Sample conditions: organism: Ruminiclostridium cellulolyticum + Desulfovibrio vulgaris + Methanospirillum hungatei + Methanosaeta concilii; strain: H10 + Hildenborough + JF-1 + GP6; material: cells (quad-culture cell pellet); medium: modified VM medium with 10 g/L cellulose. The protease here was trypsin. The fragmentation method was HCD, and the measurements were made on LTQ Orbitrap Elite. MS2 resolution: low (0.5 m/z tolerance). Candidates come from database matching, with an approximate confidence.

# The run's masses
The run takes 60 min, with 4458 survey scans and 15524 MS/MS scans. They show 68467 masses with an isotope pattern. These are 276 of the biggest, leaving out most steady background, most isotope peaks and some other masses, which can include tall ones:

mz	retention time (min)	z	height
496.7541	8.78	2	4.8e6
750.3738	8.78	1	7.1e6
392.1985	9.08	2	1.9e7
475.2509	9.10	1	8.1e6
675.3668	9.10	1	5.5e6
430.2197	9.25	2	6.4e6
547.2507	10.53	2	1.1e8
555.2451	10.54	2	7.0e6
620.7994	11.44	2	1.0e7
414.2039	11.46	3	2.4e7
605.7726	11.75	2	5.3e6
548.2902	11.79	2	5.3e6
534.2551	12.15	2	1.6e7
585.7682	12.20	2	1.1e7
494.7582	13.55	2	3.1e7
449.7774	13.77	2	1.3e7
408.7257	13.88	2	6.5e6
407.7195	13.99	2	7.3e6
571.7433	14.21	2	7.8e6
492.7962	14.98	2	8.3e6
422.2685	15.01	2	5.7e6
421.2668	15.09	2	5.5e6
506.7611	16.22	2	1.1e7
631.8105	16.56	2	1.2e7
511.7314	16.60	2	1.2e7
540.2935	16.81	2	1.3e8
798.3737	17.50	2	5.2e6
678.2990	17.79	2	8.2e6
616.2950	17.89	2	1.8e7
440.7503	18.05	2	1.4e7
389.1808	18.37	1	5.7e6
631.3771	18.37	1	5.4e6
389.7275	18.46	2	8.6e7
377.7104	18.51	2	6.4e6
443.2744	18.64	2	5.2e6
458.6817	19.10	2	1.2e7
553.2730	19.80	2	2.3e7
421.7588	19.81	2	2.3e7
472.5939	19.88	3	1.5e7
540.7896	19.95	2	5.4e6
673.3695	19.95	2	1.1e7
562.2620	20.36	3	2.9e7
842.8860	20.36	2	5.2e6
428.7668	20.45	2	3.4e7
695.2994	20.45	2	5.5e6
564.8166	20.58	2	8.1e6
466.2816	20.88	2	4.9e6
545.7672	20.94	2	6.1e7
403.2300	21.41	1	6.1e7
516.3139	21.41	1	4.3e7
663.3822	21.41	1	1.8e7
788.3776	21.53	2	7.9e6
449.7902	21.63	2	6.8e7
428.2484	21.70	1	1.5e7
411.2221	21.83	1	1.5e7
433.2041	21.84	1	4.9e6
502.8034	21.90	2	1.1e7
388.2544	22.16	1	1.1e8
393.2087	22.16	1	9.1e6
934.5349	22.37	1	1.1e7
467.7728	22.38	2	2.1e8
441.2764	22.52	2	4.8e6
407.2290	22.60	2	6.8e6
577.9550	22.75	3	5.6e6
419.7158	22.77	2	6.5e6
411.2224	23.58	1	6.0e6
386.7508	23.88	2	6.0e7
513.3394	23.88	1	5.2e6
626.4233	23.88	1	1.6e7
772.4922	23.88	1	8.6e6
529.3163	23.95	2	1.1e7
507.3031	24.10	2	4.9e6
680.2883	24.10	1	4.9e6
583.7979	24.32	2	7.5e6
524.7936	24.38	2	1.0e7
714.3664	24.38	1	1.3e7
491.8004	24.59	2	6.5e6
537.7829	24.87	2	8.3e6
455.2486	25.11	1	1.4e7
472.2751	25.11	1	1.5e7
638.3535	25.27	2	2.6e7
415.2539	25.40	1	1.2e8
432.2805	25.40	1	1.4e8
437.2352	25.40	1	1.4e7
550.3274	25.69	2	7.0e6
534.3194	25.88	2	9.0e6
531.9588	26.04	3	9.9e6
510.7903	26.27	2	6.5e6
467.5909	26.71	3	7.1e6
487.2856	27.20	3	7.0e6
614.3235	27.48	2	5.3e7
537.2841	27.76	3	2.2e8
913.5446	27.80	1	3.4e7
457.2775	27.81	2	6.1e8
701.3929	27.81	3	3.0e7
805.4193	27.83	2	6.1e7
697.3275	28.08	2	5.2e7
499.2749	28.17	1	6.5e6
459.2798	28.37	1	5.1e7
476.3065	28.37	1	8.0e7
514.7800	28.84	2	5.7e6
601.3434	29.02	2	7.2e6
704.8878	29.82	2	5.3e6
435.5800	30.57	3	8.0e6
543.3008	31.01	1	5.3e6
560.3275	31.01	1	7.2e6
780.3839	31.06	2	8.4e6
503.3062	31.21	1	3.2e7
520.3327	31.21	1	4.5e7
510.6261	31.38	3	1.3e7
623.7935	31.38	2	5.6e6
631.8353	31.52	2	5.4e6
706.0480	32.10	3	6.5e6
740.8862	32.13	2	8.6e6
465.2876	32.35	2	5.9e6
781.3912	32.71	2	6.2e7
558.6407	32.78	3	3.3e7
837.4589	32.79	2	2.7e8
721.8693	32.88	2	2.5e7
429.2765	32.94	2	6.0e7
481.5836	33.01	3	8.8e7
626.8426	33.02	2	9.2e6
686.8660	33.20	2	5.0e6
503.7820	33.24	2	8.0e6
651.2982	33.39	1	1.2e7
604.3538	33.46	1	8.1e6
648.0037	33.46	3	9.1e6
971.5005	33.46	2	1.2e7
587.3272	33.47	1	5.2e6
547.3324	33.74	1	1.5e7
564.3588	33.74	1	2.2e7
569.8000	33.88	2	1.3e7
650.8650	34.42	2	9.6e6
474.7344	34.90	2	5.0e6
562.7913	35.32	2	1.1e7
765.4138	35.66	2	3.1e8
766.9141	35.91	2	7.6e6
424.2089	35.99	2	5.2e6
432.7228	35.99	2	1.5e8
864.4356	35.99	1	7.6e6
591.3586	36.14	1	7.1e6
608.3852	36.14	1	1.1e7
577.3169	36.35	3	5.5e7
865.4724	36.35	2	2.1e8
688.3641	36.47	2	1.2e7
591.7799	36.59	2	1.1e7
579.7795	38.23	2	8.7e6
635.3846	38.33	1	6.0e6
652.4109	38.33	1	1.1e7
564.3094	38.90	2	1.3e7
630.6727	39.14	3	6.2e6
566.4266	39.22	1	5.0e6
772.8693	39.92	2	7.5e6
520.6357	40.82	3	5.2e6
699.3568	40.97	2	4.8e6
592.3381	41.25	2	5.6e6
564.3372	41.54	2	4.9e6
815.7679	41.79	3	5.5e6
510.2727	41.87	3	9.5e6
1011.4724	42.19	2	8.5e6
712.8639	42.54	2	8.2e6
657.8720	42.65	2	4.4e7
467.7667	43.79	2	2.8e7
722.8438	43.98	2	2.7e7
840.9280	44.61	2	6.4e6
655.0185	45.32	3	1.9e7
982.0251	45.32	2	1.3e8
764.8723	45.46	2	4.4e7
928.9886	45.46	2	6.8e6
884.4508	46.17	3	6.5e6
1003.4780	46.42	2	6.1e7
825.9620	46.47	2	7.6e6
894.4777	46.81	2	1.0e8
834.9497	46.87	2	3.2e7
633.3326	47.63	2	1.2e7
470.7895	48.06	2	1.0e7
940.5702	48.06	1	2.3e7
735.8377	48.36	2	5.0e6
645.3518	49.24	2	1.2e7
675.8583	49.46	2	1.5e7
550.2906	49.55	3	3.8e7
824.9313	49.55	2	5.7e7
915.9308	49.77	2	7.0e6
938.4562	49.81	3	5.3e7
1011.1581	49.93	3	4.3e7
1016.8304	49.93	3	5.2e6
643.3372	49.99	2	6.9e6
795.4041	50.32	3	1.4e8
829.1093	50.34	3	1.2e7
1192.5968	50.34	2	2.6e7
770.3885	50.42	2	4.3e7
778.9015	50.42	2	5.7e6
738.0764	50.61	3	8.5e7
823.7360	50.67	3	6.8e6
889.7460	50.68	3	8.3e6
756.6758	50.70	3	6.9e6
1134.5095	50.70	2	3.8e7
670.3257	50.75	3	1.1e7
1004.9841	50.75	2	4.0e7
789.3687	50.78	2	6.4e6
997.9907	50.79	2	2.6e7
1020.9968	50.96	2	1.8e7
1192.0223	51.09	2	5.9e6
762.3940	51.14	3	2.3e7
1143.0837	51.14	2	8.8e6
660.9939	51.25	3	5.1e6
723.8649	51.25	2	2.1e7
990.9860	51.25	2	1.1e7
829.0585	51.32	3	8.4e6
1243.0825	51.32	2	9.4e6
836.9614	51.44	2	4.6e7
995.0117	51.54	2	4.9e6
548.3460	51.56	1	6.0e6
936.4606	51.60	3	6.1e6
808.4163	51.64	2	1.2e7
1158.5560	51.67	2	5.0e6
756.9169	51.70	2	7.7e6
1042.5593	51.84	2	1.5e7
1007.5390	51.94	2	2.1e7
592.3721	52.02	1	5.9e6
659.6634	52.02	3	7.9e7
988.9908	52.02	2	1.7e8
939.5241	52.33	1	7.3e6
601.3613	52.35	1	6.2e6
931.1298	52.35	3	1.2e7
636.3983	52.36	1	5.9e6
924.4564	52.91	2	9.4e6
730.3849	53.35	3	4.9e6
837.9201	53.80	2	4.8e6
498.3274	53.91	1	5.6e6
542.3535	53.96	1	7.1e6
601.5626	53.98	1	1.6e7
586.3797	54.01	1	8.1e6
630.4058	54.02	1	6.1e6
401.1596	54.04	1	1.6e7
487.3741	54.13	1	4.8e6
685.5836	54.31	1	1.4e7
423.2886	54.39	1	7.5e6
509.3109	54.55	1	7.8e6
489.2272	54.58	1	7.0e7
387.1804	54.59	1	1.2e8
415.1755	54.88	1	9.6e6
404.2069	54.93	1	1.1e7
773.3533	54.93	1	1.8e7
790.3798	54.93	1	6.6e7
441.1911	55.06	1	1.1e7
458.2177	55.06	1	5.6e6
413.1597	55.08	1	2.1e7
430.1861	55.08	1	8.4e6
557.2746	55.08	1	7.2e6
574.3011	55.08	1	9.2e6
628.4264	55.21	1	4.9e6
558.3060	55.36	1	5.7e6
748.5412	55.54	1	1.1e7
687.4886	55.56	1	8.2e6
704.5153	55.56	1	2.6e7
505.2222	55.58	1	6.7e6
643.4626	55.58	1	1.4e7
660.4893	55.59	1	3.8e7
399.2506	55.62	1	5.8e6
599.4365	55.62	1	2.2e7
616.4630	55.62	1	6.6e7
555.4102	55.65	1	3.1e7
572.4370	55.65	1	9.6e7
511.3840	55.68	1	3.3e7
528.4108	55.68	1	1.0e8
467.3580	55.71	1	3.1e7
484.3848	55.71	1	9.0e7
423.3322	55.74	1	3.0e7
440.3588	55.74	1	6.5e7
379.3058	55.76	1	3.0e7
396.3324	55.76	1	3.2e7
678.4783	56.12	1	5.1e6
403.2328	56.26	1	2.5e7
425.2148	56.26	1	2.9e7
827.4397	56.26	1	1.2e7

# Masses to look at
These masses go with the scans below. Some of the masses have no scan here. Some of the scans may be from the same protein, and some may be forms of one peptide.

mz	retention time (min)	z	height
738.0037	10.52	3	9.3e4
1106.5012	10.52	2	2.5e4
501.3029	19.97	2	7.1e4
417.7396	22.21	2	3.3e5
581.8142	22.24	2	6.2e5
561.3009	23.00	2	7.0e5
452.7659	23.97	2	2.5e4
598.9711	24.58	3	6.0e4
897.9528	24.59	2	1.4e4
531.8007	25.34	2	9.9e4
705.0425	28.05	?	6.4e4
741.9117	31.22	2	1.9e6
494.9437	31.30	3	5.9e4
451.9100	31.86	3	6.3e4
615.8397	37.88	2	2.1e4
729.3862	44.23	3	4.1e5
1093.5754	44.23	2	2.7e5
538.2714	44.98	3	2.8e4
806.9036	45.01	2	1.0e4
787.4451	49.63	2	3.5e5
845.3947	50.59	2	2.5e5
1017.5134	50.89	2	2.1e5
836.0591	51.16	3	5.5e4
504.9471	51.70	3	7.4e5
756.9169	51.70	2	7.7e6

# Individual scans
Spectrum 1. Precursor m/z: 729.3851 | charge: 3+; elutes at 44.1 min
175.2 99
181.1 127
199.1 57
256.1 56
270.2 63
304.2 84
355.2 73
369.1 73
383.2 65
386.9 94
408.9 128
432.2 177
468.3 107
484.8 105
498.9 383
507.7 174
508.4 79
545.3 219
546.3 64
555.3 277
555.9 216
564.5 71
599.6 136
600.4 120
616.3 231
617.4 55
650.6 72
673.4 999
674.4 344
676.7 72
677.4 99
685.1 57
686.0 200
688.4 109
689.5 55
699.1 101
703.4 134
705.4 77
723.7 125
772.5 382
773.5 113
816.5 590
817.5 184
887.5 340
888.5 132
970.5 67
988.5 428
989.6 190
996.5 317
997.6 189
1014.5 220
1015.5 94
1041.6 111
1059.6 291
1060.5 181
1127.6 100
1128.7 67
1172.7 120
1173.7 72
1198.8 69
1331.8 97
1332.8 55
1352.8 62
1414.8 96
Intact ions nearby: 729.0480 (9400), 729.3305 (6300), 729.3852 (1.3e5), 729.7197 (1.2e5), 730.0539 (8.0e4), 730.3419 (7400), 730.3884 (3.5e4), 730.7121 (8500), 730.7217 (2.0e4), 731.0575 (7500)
Marked peaks: y1 at 175.2 | a3 at 270.2 | y2 at 304.2 | b4 at 369.1 | y7 2+ at 386.9 | b8 2+ at 408.9 | y3 at 432.2 | b5 at 468.3 | b10-H2O 2+ at 498.9 | b10 2+ at 507.7 | y4 at 545.3 | y4 M+1 at 546.3 | b11-H2O 2+ at 555.3 | b11 2+ at 564.5 | y5 at 616.3 | y5 M+1 at 617.4 | b13 2+ at 650.6 | y6 at 673.4 | y6 M+1 at 674.4 | y13 2+ at 686.0 | b7 at 688.4 | b7 M+1 at 689.5 | b14-H2O 2+ at 699.1 | prec-H2O 3+ at 723.7 | y7 at 772.5 | y7 M+1 at 773.5 | b8 at 816.5 | b8 M+1 at 817.5 | y8 at 887.5 | y8 M+1 at 888.5 | y9-H2O at 970.5 | y9 at 988.5 | y9 M+1 at 989.6 | b10-H2O at 996.5 | b10-H2O M+1 at 997.6 | b10 at 1014.5 | b10 M+1 at 1015.5 | y10-H2O at 1041.6 | y10 at 1059.6 | y10 M+1 at 1060.5 | b11 at 1127.6 | b11 M+1 at 1128.7 | y11 at 1172.7 | y11 M+1 at 1173.7 | b12 at 1198.8 | y13-H2O at 1352.8 | b14 at 1414.8
Top candidate: IPSAVGYQPTLATDVGALQER
Certainty: 99%
Also possible: n/a
From: ATP synthase subunit beta (atpD, B8I579)

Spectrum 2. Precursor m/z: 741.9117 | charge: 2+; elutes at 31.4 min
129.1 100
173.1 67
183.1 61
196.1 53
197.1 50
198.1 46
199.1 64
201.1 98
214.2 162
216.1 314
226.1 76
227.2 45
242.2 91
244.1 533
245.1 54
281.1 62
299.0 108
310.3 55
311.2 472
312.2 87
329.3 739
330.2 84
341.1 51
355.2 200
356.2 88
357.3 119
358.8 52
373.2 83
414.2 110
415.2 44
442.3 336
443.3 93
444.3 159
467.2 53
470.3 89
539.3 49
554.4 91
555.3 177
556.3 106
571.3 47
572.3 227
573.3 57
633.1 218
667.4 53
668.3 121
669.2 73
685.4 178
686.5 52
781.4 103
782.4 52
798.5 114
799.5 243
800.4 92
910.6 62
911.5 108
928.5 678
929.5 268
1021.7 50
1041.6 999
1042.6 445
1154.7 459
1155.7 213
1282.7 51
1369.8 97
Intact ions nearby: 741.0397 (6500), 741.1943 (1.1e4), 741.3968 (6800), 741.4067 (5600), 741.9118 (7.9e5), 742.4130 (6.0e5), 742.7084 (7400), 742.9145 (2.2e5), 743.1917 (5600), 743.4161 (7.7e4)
Marked peaks: y1-H2O at 129.1 | a2 at 173.1 | b2-H2O at 183.1 | b2 at 201.1 | y2-H2O at 226.1 | y2 at 244.1 | b3-H2O at 311.2 | b3 at 329.3 | y3-H2O at 355.2 | y3 at 373.2 | a4 at 414.2 | b4 at 442.3 | b4 M+1 at 443.3 | y4 at 444.3 | b5 or y5-NH3 at 555.3 | y5 at 572.3 | y5 M+1 at 573.3 | y6-NH3 at 668.3 | y6 at 685.4 | y6 M+1 at 686.5 | b7-NH3 or y7-H2O at 781.4 | b7 at 798.5 | y7 at 799.5 | y7 M+1 at 800.4 | y8-H2O at 910.6 | b8 at 911.5 | y8 at 928.5 | y8 M+1 at 929.5 | b9-H2O at 1021.7 | y9 at 1041.6 | y9 M+1 at 1042.6 | y10 at 1154.7 | y10 M+1 at 1155.7 | y11 at 1282.7 | y12 at 1369.8
Top candidate: ISQIIENIQAEPK
Certainty: 99%
Also possible: n/a
From: LytR/CpsA/Psr regulator C-terminal domain-containing protein (Ccel_1365, B8I1C1)

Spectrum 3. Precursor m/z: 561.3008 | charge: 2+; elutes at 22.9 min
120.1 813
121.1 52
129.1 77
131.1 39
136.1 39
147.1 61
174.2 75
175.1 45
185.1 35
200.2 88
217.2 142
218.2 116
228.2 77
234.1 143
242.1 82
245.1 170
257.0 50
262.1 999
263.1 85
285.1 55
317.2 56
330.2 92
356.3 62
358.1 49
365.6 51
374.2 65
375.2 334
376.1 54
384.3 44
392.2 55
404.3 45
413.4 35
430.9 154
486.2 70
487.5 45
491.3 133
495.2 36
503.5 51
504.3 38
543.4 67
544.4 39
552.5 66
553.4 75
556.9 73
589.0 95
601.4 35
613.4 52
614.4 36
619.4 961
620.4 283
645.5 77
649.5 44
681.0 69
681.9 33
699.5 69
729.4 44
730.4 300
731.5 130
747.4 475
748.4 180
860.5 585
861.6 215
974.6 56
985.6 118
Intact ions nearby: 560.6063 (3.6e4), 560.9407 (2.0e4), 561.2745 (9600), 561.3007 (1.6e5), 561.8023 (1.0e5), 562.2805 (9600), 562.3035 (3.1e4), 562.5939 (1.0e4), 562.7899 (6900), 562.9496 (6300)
Marked peaks: y1-H2O at 129.1 | y1 at 147.1 | y2-H2O at 200.2 | y2 at 218.2 | a2 at 234.1 | b2-NH3 at 245.1 | b2 at 262.1 | y3 at 317.2 | b3-NH3 at 358.1 | y8 2+ at 374.2 | b3 at 375.2 | b3 M+1 at 376.1 | y4 at 404.3 | y9 2+ at 430.9 | b4-NH3 at 486.2 | y5 at 491.3 | y7-H2O at 601.4 | b6-H2O at 613.4 | y7 at 619.4 | y7 M+1 at 620.4 | y8-H2O at 729.4 | y8-NH3 at 730.4 | y8-NH3 M+1 at 731.5 | y8 at 747.4 | y8 M+1 at 748.4 | y9 at 860.5 | y9 M+1 at 861.6 | y10 at 974.6
Top candidate: FNLQGASSVAK
Certainty: 99%
Also possible: n/a
From: cellulase (Ccel_1242, B8I0M3)

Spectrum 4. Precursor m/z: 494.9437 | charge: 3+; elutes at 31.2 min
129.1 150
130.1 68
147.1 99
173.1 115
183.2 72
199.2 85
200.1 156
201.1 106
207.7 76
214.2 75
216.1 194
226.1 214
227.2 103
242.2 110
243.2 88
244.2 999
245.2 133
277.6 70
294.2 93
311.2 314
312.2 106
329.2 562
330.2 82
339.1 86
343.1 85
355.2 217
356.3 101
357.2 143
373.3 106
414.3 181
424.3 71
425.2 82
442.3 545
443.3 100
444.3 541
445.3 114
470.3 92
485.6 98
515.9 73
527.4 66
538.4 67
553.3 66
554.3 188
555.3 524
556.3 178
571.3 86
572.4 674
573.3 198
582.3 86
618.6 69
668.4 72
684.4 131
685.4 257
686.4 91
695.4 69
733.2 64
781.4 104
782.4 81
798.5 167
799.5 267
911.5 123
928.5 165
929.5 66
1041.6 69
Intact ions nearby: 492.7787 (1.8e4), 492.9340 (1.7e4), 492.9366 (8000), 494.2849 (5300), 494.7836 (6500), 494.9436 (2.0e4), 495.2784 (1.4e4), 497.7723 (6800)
Same neutral mass as scan 2, in a different charge state and at about the same time. Shared peaks include scan 2's b8, y2, y3, y4, y5, y7, y8 and y9.
Marked peaks: y1-H2O at 129.1 | y1 at 147.1 | a2 at 173.1 | b2-H2O at 183.2 | y2 at 244.2 | b3-H2O at 311.2 | b3 at 329.2 | y6 2+ or b6 2+ at 343.1 | y3-H2O at 355.2 | y3 at 373.3 | a4 at 414.3 | b4-H2O at 424.3 | b4 at 442.3 | b4 M+1 at 443.3 | y4 at 444.3 | y4 M+1 at 445.3 | a5 at 527.4 | b5-NH3 at 538.4 | y5-H2O at 554.3 | b5 at 555.3 | b5 M+1 at 556.3 | y5 at 572.4 | y5 M+1 at 573.3 | y6-NH3 at 668.4 | b6 at 684.4 | y6 or y12 2+ at 685.4 | y7-H2O or b7-NH3 at 781.4 | b7 at 798.5 | y7 at 799.5 | b8 at 911.5 | y8 at 928.5 | y8 M+1 at 929.5 | y9 at 1041.6
Top candidate: ISQIIENIQAEPK
Certainty: 99%
Also possible: n/a
From: LytR/CpsA/Psr regulator C-terminal domain-containing protein (Ccel_1365, B8I1C1)

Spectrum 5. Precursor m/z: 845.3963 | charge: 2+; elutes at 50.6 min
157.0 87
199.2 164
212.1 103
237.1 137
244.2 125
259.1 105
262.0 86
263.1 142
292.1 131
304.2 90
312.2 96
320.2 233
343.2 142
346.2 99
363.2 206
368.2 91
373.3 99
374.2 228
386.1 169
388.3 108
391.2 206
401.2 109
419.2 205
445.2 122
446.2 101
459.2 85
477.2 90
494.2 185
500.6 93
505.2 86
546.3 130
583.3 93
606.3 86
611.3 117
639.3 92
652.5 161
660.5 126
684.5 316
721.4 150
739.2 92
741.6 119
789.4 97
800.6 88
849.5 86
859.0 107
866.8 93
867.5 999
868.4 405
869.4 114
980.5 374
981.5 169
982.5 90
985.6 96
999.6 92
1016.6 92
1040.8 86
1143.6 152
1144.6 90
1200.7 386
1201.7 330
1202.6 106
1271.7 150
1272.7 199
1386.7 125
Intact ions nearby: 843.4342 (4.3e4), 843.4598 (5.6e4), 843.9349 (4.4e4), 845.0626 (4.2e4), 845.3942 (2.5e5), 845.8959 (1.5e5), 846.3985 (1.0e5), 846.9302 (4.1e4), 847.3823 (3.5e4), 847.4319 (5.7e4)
Marked peaks: b2 at 157.0 | y2-H2O at 244.2 | y2 at 262.0 | b3 at 304.2 | y3-NH3 at 346.2 | y3 at 363.2 | a4 at 391.2 | b4-H2O at 401.2 | b4 at 419.2 | y4-NH3 at 477.2 | y4 at 494.2 | y7 at 867.5 | y7 M+1 at 868.4 | y8 at 980.5 | y8 M+1 at 981.5 | y9 at 1143.6 | y9 M+1 at 1144.6 | y10 at 1200.7 | y10 M+1 at 1201.7 | y11 at 1271.7 | y12 at 1386.7
Top candidate: VGFDAGYLPFEMTDK
Certainty: 99%
Also possible: n/a
From: Amino acid ABC transporter, periplasmic amino acid-binding protein (DVU_0966, Q72DG3, Nitratidesulfovibrio vulgaris)

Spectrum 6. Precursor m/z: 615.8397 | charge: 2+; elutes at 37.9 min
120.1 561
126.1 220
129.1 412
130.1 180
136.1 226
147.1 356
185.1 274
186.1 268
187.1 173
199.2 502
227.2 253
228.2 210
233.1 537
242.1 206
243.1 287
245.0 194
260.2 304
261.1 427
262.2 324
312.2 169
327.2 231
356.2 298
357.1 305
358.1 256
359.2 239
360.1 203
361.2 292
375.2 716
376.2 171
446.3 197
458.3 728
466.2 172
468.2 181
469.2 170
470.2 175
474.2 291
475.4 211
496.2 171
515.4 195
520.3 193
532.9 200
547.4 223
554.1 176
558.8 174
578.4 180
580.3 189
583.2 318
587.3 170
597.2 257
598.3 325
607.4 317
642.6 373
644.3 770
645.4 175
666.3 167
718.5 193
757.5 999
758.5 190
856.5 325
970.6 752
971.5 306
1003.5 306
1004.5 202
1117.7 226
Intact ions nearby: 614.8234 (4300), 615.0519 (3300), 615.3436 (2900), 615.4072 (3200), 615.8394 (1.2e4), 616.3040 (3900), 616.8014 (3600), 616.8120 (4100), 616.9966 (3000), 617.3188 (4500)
Marked peaks: immonium F at 120.1 | y1-H2O at 129.1 | y1 at 147.1 | a2 at 233.1 | b2-H2O at 243.1 | b2 at 261.1 | y2 at 262.2 | b3-H2O at 357.1 | y3 at 361.2 | b3 at 375.2 | b3 M+1 at 376.2 | a4 at 446.3 | y4 at 458.3 | b4 at 474.2 | y5 at 587.3 | y6 at 644.3 | y6 M+1 at 645.4 | y7 at 757.5 | y7 M+1 at 758.5 | y8 at 856.5 | y9 at 970.6 | y9 M+1 at 971.5 | y10 at 1117.7
Top candidate: IFNVLGEPVDK
Certainty: 99%
Also possible: n/a
From: ATP synthase subunit beta (atpD, B8I579)

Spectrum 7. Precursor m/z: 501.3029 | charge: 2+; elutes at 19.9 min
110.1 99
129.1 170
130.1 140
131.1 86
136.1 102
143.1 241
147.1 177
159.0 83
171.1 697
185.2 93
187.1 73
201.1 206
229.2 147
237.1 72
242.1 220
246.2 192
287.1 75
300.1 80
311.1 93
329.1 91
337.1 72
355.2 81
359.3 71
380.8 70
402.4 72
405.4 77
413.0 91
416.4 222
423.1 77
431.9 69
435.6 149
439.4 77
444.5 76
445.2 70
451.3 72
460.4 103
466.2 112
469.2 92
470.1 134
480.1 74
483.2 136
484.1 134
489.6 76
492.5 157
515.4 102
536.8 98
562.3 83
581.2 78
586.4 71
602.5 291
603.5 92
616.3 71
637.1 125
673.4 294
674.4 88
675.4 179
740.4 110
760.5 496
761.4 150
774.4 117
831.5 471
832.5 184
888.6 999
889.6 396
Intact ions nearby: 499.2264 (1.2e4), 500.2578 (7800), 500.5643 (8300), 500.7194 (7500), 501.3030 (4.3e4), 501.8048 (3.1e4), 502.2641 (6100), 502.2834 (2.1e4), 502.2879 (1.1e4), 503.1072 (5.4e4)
Marked peaks: y1-H2O at 129.1 | a2 at 143.1 | y1 at 147.1 | b2 at 171.1 | y2-NH3 at 229.2 | b3 at 242.1 | y2 at 246.2 | b4-H2O at 311.1 | b4 at 329.1 | y3 at 359.3 | y8 2+ at 380.8 | y4 or y9 2+ at 416.4 | b6-H2O at 469.2 | prec-H2O 2+ at 492.5 | y5 at 515.4 | b7 at 586.4 | y6 at 602.5 | y6 M+1 at 603.5 | y7 at 673.4 | y7 M+1 at 674.4 | y8 at 760.5 | y8 M+1 at 761.4 | y9 at 831.5 | y9 M+1 at 832.5 | y10 at 888.6 | y10 M+1 at 889.6
Top candidate: IGASASVGIVK
Certainty: 99%
Also possible: n/a
From: Deoxyribose-phosphate aldolase (deoC, B8I9D0)

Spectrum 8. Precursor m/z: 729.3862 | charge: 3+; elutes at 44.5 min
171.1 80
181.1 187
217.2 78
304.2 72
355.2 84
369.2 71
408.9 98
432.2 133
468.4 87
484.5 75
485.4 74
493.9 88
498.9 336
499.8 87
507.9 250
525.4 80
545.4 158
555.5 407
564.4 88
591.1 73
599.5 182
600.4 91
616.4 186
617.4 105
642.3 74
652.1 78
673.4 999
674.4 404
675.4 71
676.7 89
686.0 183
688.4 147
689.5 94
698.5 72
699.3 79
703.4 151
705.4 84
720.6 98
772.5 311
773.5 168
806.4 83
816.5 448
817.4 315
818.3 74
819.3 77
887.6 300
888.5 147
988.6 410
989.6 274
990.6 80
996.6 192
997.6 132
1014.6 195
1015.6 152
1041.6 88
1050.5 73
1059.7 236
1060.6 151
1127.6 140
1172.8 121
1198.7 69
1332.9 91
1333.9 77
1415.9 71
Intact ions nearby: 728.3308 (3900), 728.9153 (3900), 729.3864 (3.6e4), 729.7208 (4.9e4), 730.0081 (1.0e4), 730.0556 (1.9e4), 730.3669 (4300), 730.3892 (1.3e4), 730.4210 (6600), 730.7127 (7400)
The same precursor as scan 1 and at about the same time. Recurring here: scan 1's y5, y6, y7, y8, y9, y10, y11 and y13 2+.
Marked peaks: y2 at 304.2 | b4 at 369.2 | b8 2+ at 408.9 | y3 at 432.2 | b5 at 468.4 | b10-H2O 2+ at 498.9 | b10 2+ at 507.9 | b6 at 525.4 | y4 at 545.4 | b11-H2O 2+ at 555.5 | b11 2+ at 564.4 | y5 at 616.4 | y6 at 673.4 | y6 M+1 at 674.4 | y13 2+ at 686.0 | b7 at 688.4 | y7 at 772.5 | y7 M+1 at 773.5 | b8 at 816.5 | y8 at 887.6 | y8 M+1 at 888.5 | y9 at 988.6 | y9 M+1 at 989.6 | b10 at 1014.6 | b10 M+1 at 1015.6 | y10-H2O at 1041.6 | y10 at 1059.7 | y10 M+1 at 1060.6 | b11 at 1127.6 | y11 at 1172.8 | b12 at 1198.7
Top candidate: IPSAVGYQPTLATDVGALQER
Certainty: 99%
Also possible: n/a
From: ATP synthase subunit beta (atpD, B8I579)

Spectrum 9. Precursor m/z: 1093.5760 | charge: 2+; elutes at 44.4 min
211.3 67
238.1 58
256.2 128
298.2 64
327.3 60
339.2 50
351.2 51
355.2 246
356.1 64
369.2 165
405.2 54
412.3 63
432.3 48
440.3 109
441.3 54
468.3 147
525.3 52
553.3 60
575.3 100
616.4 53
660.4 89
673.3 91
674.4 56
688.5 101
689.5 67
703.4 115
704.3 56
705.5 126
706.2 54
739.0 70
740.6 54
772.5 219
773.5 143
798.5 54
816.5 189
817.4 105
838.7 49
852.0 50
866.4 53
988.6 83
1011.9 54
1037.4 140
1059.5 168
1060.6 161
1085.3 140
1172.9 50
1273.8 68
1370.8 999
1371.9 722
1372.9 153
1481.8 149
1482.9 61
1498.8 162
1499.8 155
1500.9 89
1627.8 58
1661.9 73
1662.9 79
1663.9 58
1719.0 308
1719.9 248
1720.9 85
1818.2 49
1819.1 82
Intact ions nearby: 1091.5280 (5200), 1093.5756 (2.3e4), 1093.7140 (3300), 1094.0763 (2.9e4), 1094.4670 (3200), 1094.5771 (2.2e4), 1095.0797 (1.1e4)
Same neutral mass as scan 8, at another charge and at about the same time. The peaks in common include scan 8's b7, b8, y3, y5, y6, y7, y9 and y10.
Marked peaks: b2 at 211.3 | b3 at 298.2 | b4-H2O at 351.2 | b4 at 369.2 | y3 at 432.3 | a5 at 440.3 | b5 at 468.3 | b6 at 525.3 | y5 at 616.4 | a7 at 660.4 | y6 at 673.3 | b7 at 688.5 | y7 at 772.5 | y7 M+1 at 773.5 | b8-H2O at 798.5 | b8 at 816.5 | b8 M+1 at 817.4 | y9 at 988.6 | y20 2+ at 1037.4 | y10 at 1059.5 | y12 at 1273.8 | y13 at 1370.8 | y13 M+1 at 1371.9 | y14-NH3 at 1481.8 | y14-NH3 M+1 at 1482.9 | y14 at 1498.8 | y14 M+1 at 1499.8 | y15 at 1661.9 | y15 M+1 at 1662.9 | y16 at 1719.0 | y16 M+1 at 1719.9
Top candidate: IPSAVGYQPTLATDVGALQER
Certainty: 99%
Also possible: n/a
From: ATP synthase subunit beta (atpD, B8I579)

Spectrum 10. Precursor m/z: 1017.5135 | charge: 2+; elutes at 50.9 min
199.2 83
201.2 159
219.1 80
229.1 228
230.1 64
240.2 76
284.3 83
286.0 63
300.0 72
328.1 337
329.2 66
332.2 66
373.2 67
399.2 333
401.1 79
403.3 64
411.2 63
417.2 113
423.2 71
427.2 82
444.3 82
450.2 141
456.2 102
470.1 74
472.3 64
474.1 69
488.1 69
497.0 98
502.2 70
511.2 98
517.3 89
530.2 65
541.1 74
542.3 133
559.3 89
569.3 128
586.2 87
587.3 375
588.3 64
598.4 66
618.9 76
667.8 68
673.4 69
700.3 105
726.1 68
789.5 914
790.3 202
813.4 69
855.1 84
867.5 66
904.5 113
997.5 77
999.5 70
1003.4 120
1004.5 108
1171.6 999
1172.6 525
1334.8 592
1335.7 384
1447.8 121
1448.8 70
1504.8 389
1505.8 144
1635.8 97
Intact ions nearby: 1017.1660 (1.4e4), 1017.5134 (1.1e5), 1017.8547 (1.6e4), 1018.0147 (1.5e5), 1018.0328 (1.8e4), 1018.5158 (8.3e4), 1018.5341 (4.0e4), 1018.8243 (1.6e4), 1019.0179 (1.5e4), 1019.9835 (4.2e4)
Marked peaks: a2 at 201.2 | b2 at 229.1 | a3 at 300.0 | b3 at 328.1 | b4 at 399.2 | y4 at 450.2 | b5 at 530.2 | a6 at 559.3 | b6-H2O at 569.3 | y11 2+ at 586.2 | b6 at 587.3 | b6 M+1 at 588.3 | y12 2+ at 667.8 | b7 at 700.3 | y7 at 789.5 | y7 M+1 at 790.3 | y8 at 904.5 | y9 at 1003.4 | y11 at 1171.6 | y11 M+1 at 1172.6 | y12 at 1334.8 | y12 M+1 at 1335.7 | y13 at 1447.8 | y13 M+1 at 1448.8 | y14 at 1504.8 | y14 M+1 at 1505.8 | y15 at 1635.8
Top candidate: DIVAMGIYPAVDPLESTSR
Certainty: 99%
Also possible: n/a
From: ATP synthase subunit beta (atpD, B8I579)

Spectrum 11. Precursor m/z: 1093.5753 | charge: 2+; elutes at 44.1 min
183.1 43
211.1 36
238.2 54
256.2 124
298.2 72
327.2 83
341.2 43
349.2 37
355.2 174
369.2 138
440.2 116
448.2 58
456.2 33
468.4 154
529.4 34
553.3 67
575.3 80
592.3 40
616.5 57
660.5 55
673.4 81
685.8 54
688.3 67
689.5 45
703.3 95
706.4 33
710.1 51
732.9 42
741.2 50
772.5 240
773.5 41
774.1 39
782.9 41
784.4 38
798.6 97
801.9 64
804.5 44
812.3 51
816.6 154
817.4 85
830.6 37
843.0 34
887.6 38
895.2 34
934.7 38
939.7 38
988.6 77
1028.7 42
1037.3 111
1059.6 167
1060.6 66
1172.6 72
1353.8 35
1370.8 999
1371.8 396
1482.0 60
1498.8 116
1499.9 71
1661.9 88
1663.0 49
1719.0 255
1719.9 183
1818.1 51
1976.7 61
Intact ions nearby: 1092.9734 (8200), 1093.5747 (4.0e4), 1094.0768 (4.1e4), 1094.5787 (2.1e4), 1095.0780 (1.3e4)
The same neutral mass as scan 8, at another charge and at about the same time. Shared peaks include that scan's b8, y5, y6, y7, y8, y10, y11 and y13 2+.
Marked peaks: a2 at 183.1 | b2 at 211.1 | b3 at 298.2 | a4 at 341.2 | b4 at 369.2 | a5 at 440.2 | b5 at 468.4 | y5 at 616.5 | a7 at 660.5 | y6 at 673.4 | y13 2+ at 685.8 | b7 at 688.3 | y7 at 772.5 | y7 M+1 at 773.5 | b8-H2O at 798.6 | b8 at 816.6 | b8 M+1 at 817.4 | y8 at 887.6 | y20 2+ at 1037.3 | y10 at 1059.6 | y10 M+1 at 1060.6 | y11 at 1172.6 | y13-NH3 at 1353.8 | y13 at 1370.8 | y13 M+1 at 1371.8 | y14 at 1498.8 | y14 M+1 at 1499.9 | y15 at 1661.9 | y15 M+1 at 1663.0 | y16 at 1719.0 | y16 M+1 at 1719.9 | y17 at 1818.1
Top candidate: IPSAVGYQPTLATDVGALQER
Certainty: 99%
Also possible: n/a
From: ATP synthase subunit beta (atpD, B8I579)

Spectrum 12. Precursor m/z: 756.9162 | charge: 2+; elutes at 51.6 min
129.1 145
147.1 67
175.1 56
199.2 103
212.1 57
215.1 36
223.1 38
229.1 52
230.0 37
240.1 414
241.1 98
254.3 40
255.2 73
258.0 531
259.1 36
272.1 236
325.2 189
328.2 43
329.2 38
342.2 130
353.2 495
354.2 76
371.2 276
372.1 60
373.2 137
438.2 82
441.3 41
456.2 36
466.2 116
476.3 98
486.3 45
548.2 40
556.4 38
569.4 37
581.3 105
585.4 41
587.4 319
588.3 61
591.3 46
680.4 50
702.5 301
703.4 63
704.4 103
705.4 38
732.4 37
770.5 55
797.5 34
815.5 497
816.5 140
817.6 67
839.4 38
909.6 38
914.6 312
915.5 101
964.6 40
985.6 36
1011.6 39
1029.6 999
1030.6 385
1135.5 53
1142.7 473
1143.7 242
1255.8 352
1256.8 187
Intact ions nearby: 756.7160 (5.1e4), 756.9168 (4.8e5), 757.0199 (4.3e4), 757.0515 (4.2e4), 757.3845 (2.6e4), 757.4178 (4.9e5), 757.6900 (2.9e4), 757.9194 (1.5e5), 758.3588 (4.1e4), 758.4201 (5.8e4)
Marked peaks: y1 at 175.1 | b2-H2O at 240.1 | y2-H2O at 254.3 | y2-NH3 at 255.2 | b2 at 258.0 | y2 at 272.1 | b3-H2O at 353.2 | b3 at 371.2 | b3 M+1 at 372.1 | y3 at 373.2 | a4 at 456.2 | b4-H2O at 466.2 | y4 at 486.3 | y5-H2O at 569.4 | b5-H2O at 581.3 | y5 at 587.4 | y5 M+1 at 588.3 | b6-H2O at 680.4 | y6 at 702.5 | y6 M+1 at 703.4 | y7-H2O at 797.5 | y7 at 815.5 | y7 M+1 at 816.5 | b8-NH3 at 909.6 | y8 at 914.6 | y8 M+1 at 915.5 | y9-H2O at 1011.6 | y9 at 1029.6 | y9 M+1 at 1030.6 | y10 at 1142.7 | y10 M+1 at 1143.7 | y11 at 1255.8 | y11 M+1 at 1256.8
Top candidate: EQLIDVLDTLTPR
Certainty: 99%
Also possible: n/a
From: RNA polymerase sigma factor SigA (sigA, B8I6N1)

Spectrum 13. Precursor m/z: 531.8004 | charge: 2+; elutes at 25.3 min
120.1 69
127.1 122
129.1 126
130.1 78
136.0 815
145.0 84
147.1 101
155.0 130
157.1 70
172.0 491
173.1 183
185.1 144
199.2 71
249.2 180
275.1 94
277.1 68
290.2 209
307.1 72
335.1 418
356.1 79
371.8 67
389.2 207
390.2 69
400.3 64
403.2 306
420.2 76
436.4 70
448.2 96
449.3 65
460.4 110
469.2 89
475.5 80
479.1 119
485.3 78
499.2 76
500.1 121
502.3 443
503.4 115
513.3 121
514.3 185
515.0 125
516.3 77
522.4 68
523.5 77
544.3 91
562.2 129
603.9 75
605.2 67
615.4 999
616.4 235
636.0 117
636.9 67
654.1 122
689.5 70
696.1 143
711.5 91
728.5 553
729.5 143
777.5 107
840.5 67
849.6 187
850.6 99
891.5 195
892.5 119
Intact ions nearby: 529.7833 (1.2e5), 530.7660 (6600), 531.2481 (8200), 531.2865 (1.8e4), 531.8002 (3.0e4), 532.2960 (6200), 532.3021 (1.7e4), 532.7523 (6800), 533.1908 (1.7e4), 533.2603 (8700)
Marked peaks: y1-H2O at 129.1 | immonium Y at 136.0 | y1 at 147.1 | b2-NH3 at 155.0 | b2 at 172.0 | y3 at 275.1 | a3 at 307.1 | b3 at 335.1 | y4 at 389.2 | y4 M+1 at 390.2 | a4 at 420.2 | b4 at 448.2 | y5-NH3 at 485.3 | y5 at 502.3 | b5-NH3 at 544.3 | y6 at 615.4 | y6 M+1 at 616.4 | y7 at 728.5 | y7 M+1 at 729.5 | y8 at 891.5 | y8 M+1 at 892.5
Top candidate: GNYILINGAK
Certainty: 99%
Also possible: n/a
From: Periplasmic sugar-binding protein (Ccel_0054, B8I3W5)

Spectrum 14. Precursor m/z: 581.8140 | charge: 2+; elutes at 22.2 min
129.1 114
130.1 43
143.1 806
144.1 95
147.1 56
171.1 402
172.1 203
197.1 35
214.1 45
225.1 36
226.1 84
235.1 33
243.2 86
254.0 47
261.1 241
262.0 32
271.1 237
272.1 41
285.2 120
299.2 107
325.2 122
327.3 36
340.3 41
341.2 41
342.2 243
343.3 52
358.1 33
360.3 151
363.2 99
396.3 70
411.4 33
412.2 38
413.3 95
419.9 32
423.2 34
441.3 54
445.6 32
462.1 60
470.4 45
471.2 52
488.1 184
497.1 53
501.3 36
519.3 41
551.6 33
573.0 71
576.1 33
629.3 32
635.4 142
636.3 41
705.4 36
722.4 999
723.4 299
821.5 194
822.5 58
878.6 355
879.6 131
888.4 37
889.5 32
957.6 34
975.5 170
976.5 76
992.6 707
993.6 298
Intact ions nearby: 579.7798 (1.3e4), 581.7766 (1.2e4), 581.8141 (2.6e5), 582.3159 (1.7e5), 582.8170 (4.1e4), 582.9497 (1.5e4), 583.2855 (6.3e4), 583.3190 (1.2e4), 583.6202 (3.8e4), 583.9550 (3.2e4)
Marked peaks: y1-H2O at 129.1 | a2 at 143.1 | y1 at 147.1 | b2 at 171.1 | y2-H2O at 243.2 | y2 at 261.1 | b3 at 285.2 | b4-NH3 at 325.2 | b4 at 342.2 | y3 at 360.3 | y7 2+ at 411.4 | a5 at 413.3 | b5-H2O at 423.2 | b5 at 441.3 | y4-NH3 at 471.2 | prec-H2O 2+ at 573.0 | y5 at 635.4 | y5 M+1 at 636.3 | y6-NH3 at 705.4 | y6 at 722.4 | y6 M+1 at 723.4 | y7 at 821.5 | y7 M+1 at 822.5 | y8 at 878.6 | y8 M+1 at 879.6 | y9-NH3 at 975.5 | y9-NH3 M+1 at 976.5 | y9 at 992.6 | y9 M+1 at 993.6
Top candidate: AVNGVSFQVNK
Certainty: 99%
Also possible: n/a
From: Oligopeptide/dipeptide ABC transporter, ATPase subunit (Ccel_1765, B8I2X3)

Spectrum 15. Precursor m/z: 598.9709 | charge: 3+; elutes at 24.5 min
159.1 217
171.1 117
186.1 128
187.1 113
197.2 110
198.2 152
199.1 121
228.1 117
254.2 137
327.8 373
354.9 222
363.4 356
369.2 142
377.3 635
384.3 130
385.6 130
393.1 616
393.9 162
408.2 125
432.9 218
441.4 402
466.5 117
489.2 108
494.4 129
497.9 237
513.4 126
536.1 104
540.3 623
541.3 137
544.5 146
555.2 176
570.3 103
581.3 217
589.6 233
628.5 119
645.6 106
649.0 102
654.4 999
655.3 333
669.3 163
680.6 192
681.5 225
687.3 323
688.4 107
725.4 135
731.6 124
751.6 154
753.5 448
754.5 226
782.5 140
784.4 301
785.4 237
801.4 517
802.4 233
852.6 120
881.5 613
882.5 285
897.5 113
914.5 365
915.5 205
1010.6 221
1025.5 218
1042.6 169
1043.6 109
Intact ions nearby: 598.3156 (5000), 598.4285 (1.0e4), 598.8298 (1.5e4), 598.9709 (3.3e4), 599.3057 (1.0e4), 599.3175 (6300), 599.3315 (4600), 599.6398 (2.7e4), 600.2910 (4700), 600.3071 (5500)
Marked peaks: b2 at 254.2 | b6 2+ at 327.8 | y3 at 369.2 | b7 2+ at 377.3 | a4 at 384.3 | b8 2+ at 441.4 | b9 2+ at 497.9 | y5 or b5 at 540.3 | b15 3+ or b10 2+ at 555.2 | y11 2+ or b11 2+ at 628.5 | b6 at 654.4 | b6 M+1 at 655.3 | y6-H2O at 669.3 | y6 at 687.3 | y6 M+1 at 688.4 | a7 at 725.4 | b7 at 753.5 | b7 M+1 at 754.5 | b14 2+ at 782.5 | y7 at 801.4 | y7 M+1 at 802.4 | b8 at 881.5 | b8 M+1 at 882.5 | y8-NH3 at 897.5 | y8 at 914.5 | y8 M+1 at 915.5 | y9-NH3 at 1025.5 | y9 at 1042.6 | y9 M+1 at 1043.6
Top candidate: RPTGQNVQINFGNHVN
Certainty: 99%
Also possible: n/a
From: Endo-1,4-beta-xylanase (Ccel_1866, B8I371)

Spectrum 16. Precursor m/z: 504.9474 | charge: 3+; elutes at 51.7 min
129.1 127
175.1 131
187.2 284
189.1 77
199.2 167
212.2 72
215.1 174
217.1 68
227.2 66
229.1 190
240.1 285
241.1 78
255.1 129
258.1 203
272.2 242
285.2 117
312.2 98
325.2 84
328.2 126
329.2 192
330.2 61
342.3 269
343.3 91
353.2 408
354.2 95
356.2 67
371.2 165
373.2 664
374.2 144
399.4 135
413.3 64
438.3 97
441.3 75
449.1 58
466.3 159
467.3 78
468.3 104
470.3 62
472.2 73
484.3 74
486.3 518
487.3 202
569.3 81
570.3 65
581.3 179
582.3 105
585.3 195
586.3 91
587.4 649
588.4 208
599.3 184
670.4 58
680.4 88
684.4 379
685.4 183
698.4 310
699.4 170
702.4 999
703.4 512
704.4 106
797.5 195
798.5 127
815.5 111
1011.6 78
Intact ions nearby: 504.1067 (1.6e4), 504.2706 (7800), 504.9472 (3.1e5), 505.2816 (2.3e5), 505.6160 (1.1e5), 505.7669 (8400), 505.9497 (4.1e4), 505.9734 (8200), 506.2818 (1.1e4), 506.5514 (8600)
Same neutral mass as scan 12, at another charge and at about the same time. Shared peaks include that scan's b3, y1, y2, y3, y4, y5, y6 and y7.
Marked peaks: y1 at 175.1 | y3 2+ at 187.2 | b2-H2O at 240.1 | y2-NH3 at 255.1 | b2 at 258.1 | y2 at 272.2 | b3-H2O at 353.2 | y3-NH3 at 356.2 | b3 at 371.2 | y3 at 373.2 | y3 M+1 at 374.2 | y7-H2O 2+ at 399.4 | b4-H2O at 466.3 | y4-H2O at 468.3 | b4 at 484.3 | y4 at 486.3 | y4 M+1 at 487.3 | y5-H2O at 569.3 | b5-H2O at 581.3 | y5 at 587.4 | y5 M+1 at 588.4 | b5 at 599.3 | b6-H2O at 680.4 | b6 at 698.4 | b6 M+1 at 699.4 | y6 at 702.4 | y6 M+1 at 703.4 | y7-H2O at 797.5 | y7-H2O M+1 at 798.5 | y7 at 815.5 | y9-H2O at 1011.6
Top candidate: EQLIDVLDTLTPR
Certainty: 99%
Also possible: n/a
From: RNA polymerase sigma factor SigA (sigA, B8I6N1)

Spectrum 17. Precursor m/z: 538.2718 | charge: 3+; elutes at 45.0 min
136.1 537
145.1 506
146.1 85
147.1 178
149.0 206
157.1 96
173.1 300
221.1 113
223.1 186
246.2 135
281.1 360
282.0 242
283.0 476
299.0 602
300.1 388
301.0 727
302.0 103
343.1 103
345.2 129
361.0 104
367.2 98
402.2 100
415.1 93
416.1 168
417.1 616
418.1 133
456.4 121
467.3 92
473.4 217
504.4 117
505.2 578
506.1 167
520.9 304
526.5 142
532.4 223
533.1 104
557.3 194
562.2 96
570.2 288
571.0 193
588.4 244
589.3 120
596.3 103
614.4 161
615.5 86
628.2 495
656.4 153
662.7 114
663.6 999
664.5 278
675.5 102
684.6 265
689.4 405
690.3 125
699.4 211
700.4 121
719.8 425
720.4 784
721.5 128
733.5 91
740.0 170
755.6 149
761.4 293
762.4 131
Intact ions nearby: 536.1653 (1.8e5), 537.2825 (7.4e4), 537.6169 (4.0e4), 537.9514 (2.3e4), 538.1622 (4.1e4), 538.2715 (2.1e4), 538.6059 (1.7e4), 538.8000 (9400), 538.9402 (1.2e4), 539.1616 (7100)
Marked peaks: immonium Y at 136.1 | y1 at 147.1 | y2 at 246.2 | y3 or y7 2+ at 345.2 | y4 at 402.2 | b4 at 467.3 | y5 at 473.4 | prec-H2O 3+ at 532.4 | y6 at 588.4 | y6 M+1 at 589.3 | b5-H2O at 596.3 | b5 at 614.4 | b5 M+1 at 615.5 | y7 at 689.4 | y7 M+1 at 690.3 | b6 at 761.4 | b6 M+1 at 762.4
Top candidate: DLHTFFYTDAGVVK
Certainty: 99%
Also possible: n/a
From: Oligopeptide/dipeptide ABC transporter, ATPase subunit (Ccel_1765, B8I2X3)

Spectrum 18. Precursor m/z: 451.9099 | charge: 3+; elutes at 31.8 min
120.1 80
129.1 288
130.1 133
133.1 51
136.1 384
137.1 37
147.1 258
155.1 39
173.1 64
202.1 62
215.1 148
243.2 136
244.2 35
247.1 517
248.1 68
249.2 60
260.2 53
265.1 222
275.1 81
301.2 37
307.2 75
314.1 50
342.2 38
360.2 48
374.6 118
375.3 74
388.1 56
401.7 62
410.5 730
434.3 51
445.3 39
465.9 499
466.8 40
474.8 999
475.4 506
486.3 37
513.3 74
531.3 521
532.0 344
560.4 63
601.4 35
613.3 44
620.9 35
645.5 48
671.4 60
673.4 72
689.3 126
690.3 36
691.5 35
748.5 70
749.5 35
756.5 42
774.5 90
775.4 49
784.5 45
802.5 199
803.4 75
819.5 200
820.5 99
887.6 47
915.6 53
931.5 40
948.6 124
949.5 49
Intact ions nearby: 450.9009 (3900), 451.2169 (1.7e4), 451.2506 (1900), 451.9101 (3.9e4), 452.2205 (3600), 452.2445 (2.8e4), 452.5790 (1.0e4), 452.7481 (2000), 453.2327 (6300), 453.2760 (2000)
Marked peaks: immonium F at 120.1 | y1-H2O at 129.1 | immonium Y at 136.1 | y1 at 147.1 | y2-NH3 at 243.2 | y2 at 260.2 | a2 at 265.1 | b2-H2O at 275.1 | y5 2+ at 301.2 | y6 2+ or y3 at 374.6 | y7 2+ at 410.5 | y4 at 445.3 | y8-H2O 2+ at 465.9 | y8 2+ at 474.8 | y9 2+ at 531.3 | y5 at 601.4 | y6 at 748.5 | y6 M+1 at 749.5 | y7-NH3 at 802.5 | y7-NH3 M+1 at 803.4 | y7 at 819.5 | y7 M+1 at 820.5 | y8 at 948.6 | y8 M+1 at 949.5
Top candidate: EYIEAFRANLK
Certainty: 99%
Also possible: n/a
From: UPF0291 protein Ccel_0587 (Ccel_0587, B8I744)

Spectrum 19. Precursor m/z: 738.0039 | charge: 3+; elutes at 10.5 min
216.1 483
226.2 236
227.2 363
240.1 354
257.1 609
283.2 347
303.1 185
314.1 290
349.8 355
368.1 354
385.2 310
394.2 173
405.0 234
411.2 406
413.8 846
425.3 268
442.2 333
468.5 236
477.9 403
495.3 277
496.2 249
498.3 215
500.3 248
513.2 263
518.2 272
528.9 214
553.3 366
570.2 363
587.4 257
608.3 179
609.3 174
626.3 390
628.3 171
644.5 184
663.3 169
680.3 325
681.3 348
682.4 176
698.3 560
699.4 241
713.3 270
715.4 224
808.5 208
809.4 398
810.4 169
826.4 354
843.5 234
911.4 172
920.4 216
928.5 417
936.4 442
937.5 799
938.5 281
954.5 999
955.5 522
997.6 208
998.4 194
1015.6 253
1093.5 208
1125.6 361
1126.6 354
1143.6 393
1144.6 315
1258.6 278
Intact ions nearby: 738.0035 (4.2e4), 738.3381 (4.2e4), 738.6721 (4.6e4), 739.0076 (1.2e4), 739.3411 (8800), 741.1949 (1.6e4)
Marked peaks: y2-H2O at 226.2 | b2-NH3 at 240.1 | b2 at 257.1 | y3-NH3 at 314.1 | b3-NH3 at 368.1 | b3 at 385.2 | b4-H2O at 495.3 | b4 at 513.2 | b5-NH3 at 553.3 | b5 at 570.2 | b6-NH3 at 681.3 | b6-NH3 M+1 at 682.4 | b6 at 698.3 | b6 M+1 at 699.4 | b7-NH3 at 809.4 | b7-NH3 M+1 at 810.4 | b7 at 826.4 | b8-H2O at 936.4 | b8 at 954.5 | b8 M+1 at 955.5 | y12 at 1258.6
Top candidate: QQQQGQQQPGQQSQSSQSQP
Certainty: 90%
Also possible: n/a
From: Sporulation protein YtfJ (Ccel_2872, B8I866)

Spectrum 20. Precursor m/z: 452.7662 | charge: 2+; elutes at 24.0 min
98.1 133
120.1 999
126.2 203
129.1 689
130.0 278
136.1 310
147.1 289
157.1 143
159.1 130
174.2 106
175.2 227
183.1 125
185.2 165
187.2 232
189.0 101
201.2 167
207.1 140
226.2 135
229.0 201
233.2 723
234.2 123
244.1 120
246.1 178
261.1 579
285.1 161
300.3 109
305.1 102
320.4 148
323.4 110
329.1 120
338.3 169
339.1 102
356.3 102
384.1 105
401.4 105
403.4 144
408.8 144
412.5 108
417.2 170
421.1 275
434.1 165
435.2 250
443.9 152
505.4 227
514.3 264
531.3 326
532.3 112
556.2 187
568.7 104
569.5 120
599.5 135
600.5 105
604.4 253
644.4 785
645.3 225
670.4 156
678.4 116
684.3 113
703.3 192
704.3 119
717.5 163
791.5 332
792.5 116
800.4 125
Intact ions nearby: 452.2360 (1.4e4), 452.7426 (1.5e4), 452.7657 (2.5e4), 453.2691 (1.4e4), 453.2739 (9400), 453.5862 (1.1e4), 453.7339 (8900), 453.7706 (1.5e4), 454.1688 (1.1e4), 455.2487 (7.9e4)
Marked peaks: immonium F at 120.1 | y1-H2O at 129.1 | y1 at 147.1 | a2 at 233.2 | y2-NH3 or b2-NH3 at 244.1 | y2 or b2 at 261.1 | b3-H2O at 356.3 | y4 at 417.2 | prec-H2O 2+ at 443.9 | y5 at 531.3 | y5 M+1 at 532.3 | y6 at 644.4 | y6 M+1 at 645.3 | y7 at 791.5 | y7 M+1 at 792.5
Top candidate: LFLNGVNK
Certainty: 99%
Also possible: n/a
From: Phosphoribosyltransferase (Ccel_0414, B8I5Y1)

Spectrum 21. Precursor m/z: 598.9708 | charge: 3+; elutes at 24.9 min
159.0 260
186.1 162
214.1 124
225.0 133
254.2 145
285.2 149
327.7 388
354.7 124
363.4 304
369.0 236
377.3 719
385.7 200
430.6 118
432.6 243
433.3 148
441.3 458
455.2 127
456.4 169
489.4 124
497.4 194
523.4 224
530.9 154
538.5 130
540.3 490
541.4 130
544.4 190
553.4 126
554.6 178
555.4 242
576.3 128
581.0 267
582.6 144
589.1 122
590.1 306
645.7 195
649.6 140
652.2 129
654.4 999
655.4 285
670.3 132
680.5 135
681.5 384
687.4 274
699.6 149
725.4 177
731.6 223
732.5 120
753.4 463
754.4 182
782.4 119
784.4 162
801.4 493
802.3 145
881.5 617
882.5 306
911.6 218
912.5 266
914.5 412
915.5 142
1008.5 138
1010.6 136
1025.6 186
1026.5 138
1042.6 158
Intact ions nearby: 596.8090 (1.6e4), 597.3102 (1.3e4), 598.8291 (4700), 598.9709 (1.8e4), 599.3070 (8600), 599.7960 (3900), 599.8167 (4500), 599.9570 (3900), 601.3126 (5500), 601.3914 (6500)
Same precursor as scan 15 and at about the same time. Shared peaks include scan 15's b7 2+, b8, b8 2+, b14 2+, y6, y7, y8 and y9.
Marked peaks: y2-H2O at 214.1 | b2 at 254.2 | b6 2+ at 327.7 | b7 2+ at 377.3 | b8 2+ at 441.3 | y5 or b5 at 540.3 | b6 at 654.4 | b6 M+1 at 655.4 | y6 at 687.4 | a7 at 725.4 | b7 at 753.4 | b7 M+1 at 754.4 | b14 2+ at 782.4 | y7-NH3 at 784.4 | y7 at 801.4 | y7 M+1 at 802.3 | b8 at 881.5 | b8 M+1 at 882.5 | y8 at 914.5 | y8 M+1 at 915.5 | y9 at 1042.6
Top candidate: RPTGQNVQINFGNHVN
Certainty: 99%
Also possible: n/a
From: Endo-1,4-beta-xylanase (Ccel_1866, B8I371)

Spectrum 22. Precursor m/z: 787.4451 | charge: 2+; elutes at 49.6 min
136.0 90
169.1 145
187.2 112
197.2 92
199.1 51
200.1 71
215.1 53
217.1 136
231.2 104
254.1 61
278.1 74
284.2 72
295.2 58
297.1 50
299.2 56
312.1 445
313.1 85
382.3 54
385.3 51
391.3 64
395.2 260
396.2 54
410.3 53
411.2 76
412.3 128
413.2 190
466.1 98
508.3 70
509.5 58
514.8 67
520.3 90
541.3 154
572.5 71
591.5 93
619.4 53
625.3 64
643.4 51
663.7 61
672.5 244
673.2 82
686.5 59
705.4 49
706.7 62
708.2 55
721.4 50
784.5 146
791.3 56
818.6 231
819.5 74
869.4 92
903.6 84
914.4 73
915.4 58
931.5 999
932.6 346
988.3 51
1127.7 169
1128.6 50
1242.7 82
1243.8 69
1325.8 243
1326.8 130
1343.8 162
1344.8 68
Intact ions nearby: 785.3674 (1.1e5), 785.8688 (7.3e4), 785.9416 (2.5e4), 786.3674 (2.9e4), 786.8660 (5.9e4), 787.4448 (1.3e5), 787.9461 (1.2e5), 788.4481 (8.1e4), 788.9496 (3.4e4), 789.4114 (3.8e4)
Marked peaks: immonium Y at 136.0 | b2 at 200.1 | y2 at 231.2 | b3-H2O at 295.2 | b4-NH3 at 395.2 | b4-NH3 M+1 at 396.2 | b4 at 412.3 | b9 2+ at 514.8 | b5 at 541.3 | y6-H2O at 625.3 | y6 at 643.4 | b12 2+ at 672.5 | b6-H2O at 686.5 | b7 at 818.6 | b7 M+1 at 819.5 | a8 at 903.6 | b8 at 931.5 | b8 M+1 at 932.6 | b10 at 1127.7 | b10 M+1 at 1128.6 | b11 at 1242.7 | b12-H2O at 1325.8 | b12-H2O M+1 at 1326.8 | b12 at 1343.8 | b12 M+1 at 1344.8
Top candidate: KAIVEYNLPVDTIV
Certainty: 99%
Also possible: n/a
From: Ribosomal protein L14E (Ccel_0781, B8I802)

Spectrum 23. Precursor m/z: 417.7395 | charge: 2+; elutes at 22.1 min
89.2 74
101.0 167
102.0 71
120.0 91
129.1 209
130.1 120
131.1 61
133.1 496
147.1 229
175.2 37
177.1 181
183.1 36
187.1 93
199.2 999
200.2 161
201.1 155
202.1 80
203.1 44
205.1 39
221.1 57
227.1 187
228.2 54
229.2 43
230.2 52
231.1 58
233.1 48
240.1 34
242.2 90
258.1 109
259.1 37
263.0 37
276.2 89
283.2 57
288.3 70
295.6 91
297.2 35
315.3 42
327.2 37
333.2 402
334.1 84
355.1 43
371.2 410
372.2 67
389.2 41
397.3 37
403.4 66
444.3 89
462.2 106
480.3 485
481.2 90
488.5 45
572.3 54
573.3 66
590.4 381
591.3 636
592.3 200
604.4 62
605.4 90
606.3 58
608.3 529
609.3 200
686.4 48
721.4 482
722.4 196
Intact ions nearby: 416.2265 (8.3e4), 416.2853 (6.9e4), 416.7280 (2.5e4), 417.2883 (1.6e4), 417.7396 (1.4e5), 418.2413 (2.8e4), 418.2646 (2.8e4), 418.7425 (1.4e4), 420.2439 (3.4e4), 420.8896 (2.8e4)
Marked peaks: immonium F at 120.0 | y1-H2O at 129.1 | y1 at 147.1 | a2 at 199.2 | b2 at 227.1 | y2-H2O at 258.1 | y2 at 276.2 | a3 at 327.2 | y3 at 333.2 | y4-H2O at 462.2 | y4 at 480.3 | y4 M+1 at 481.2 | y5-NH3 at 591.3 | y5-NH3 M+1 at 592.3 | y5 at 608.3 | y5 M+1 at 609.3 | y6 at 721.4 | y6 M+1 at 722.4
Top candidate: LLQFGEK
Certainty: 99%
Also possible: n/a
From: Galactose-1-phosphate uridylyltransferase (galT, B8I4V5)

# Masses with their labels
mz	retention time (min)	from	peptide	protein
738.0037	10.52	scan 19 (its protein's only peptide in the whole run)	QQQQGQQQPGQQSQSSQSQP	Sporulation protein YtfJ (B8I866) (rests on one peptide)
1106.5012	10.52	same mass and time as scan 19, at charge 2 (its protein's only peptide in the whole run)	QQQQGQQQPGQQSQSSQSQP	Sporulation protein YtfJ (B8I866) (rests on one peptide)
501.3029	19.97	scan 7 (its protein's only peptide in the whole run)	IGASASVGIVK	deoC (rests on one peptide)
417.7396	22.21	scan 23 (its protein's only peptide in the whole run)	LLQFGEK	galT (rests on one peptide)
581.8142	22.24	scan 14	AVNGVSFQVNK	Oligopeptide/dipeptide ABC transporter, ATPase subunit (B8I2X3)
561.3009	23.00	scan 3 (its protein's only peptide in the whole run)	FNLQGASSVAK	cellulase (B8I0M3) (rests on one peptide)
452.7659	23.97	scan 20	LFLNGVNK	Phosphoribosyltransferase (B8I5Y1)
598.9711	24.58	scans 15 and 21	RPTGQNVQINFGNHVN	Endo-1,4-beta-xylanase (B8I371)
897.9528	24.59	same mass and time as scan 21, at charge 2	RPTGQNVQINFGNHVN	Endo-1,4-beta-xylanase (B8I371)
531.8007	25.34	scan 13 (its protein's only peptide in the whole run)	GNYILINGAK	Periplasmic sugar-binding protein (B8I3W5) (rests on one peptide)
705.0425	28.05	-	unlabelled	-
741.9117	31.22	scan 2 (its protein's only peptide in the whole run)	ISQIIENIQAEPK	LytR/CpsA/Psr regulator C-terminal domain-containing protein (B8I1C1) (rests on one peptide)
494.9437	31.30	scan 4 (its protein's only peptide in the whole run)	ISQIIENIQAEPK	LytR/CpsA/Psr regulator C-terminal domain-containing protein (B8I1C1) (rests on one peptide)
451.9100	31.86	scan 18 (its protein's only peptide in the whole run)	EYIEAFRANLK	UPF0291 protein Ccel_0587 (B8I744) (rests on one peptide)
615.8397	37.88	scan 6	IFNVLGEPVDK	atpD
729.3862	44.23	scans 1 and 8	IPSAVGYQPTLATDVGALQER	atpD
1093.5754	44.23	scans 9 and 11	IPSAVGYQPTLATDVGALQER	atpD
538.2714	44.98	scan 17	DLHTFFYTDAGVVK	Oligopeptide/dipeptide ABC transporter, ATPase subunit (B8I2X3)
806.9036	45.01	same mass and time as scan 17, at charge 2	DLHTFFYTDAGVVK	Oligopeptide/dipeptide ABC transporter, ATPase subunit (B8I2X3)
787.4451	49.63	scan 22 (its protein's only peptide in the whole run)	KAIVEYNLPVDTIV	Ribosomal protein L14E (B8I802) (rests on one peptide)
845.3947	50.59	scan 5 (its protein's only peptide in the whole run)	VGFDAGYLPFEMTDK	Amino acid ABC transporter, periplasmic amino acid-binding protein (Q72DG3) (rests on one peptide)
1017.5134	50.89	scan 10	DIVAMGIYPAVDPLESTSR	atpD
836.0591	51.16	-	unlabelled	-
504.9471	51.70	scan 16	EQLIDVLDTLTPR	sigA
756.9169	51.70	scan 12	EQLIDVLDTLTPR	sigA

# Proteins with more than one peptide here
- Scans 1, 6, 8, 9, 10 and 11: 3 peptides of ATP synthase subunit beta (atpD, B8I579). These scans cover residues 90-100, 265-285 and 328-346 of its 465 residues.
- Scans 14 and 17: 2 peptides of Oligopeptide/dipeptide ABC transporter, ATPase subunit (Ccel_1765, B8I2X3). These scans cover residues 10-34 of its 325 residues.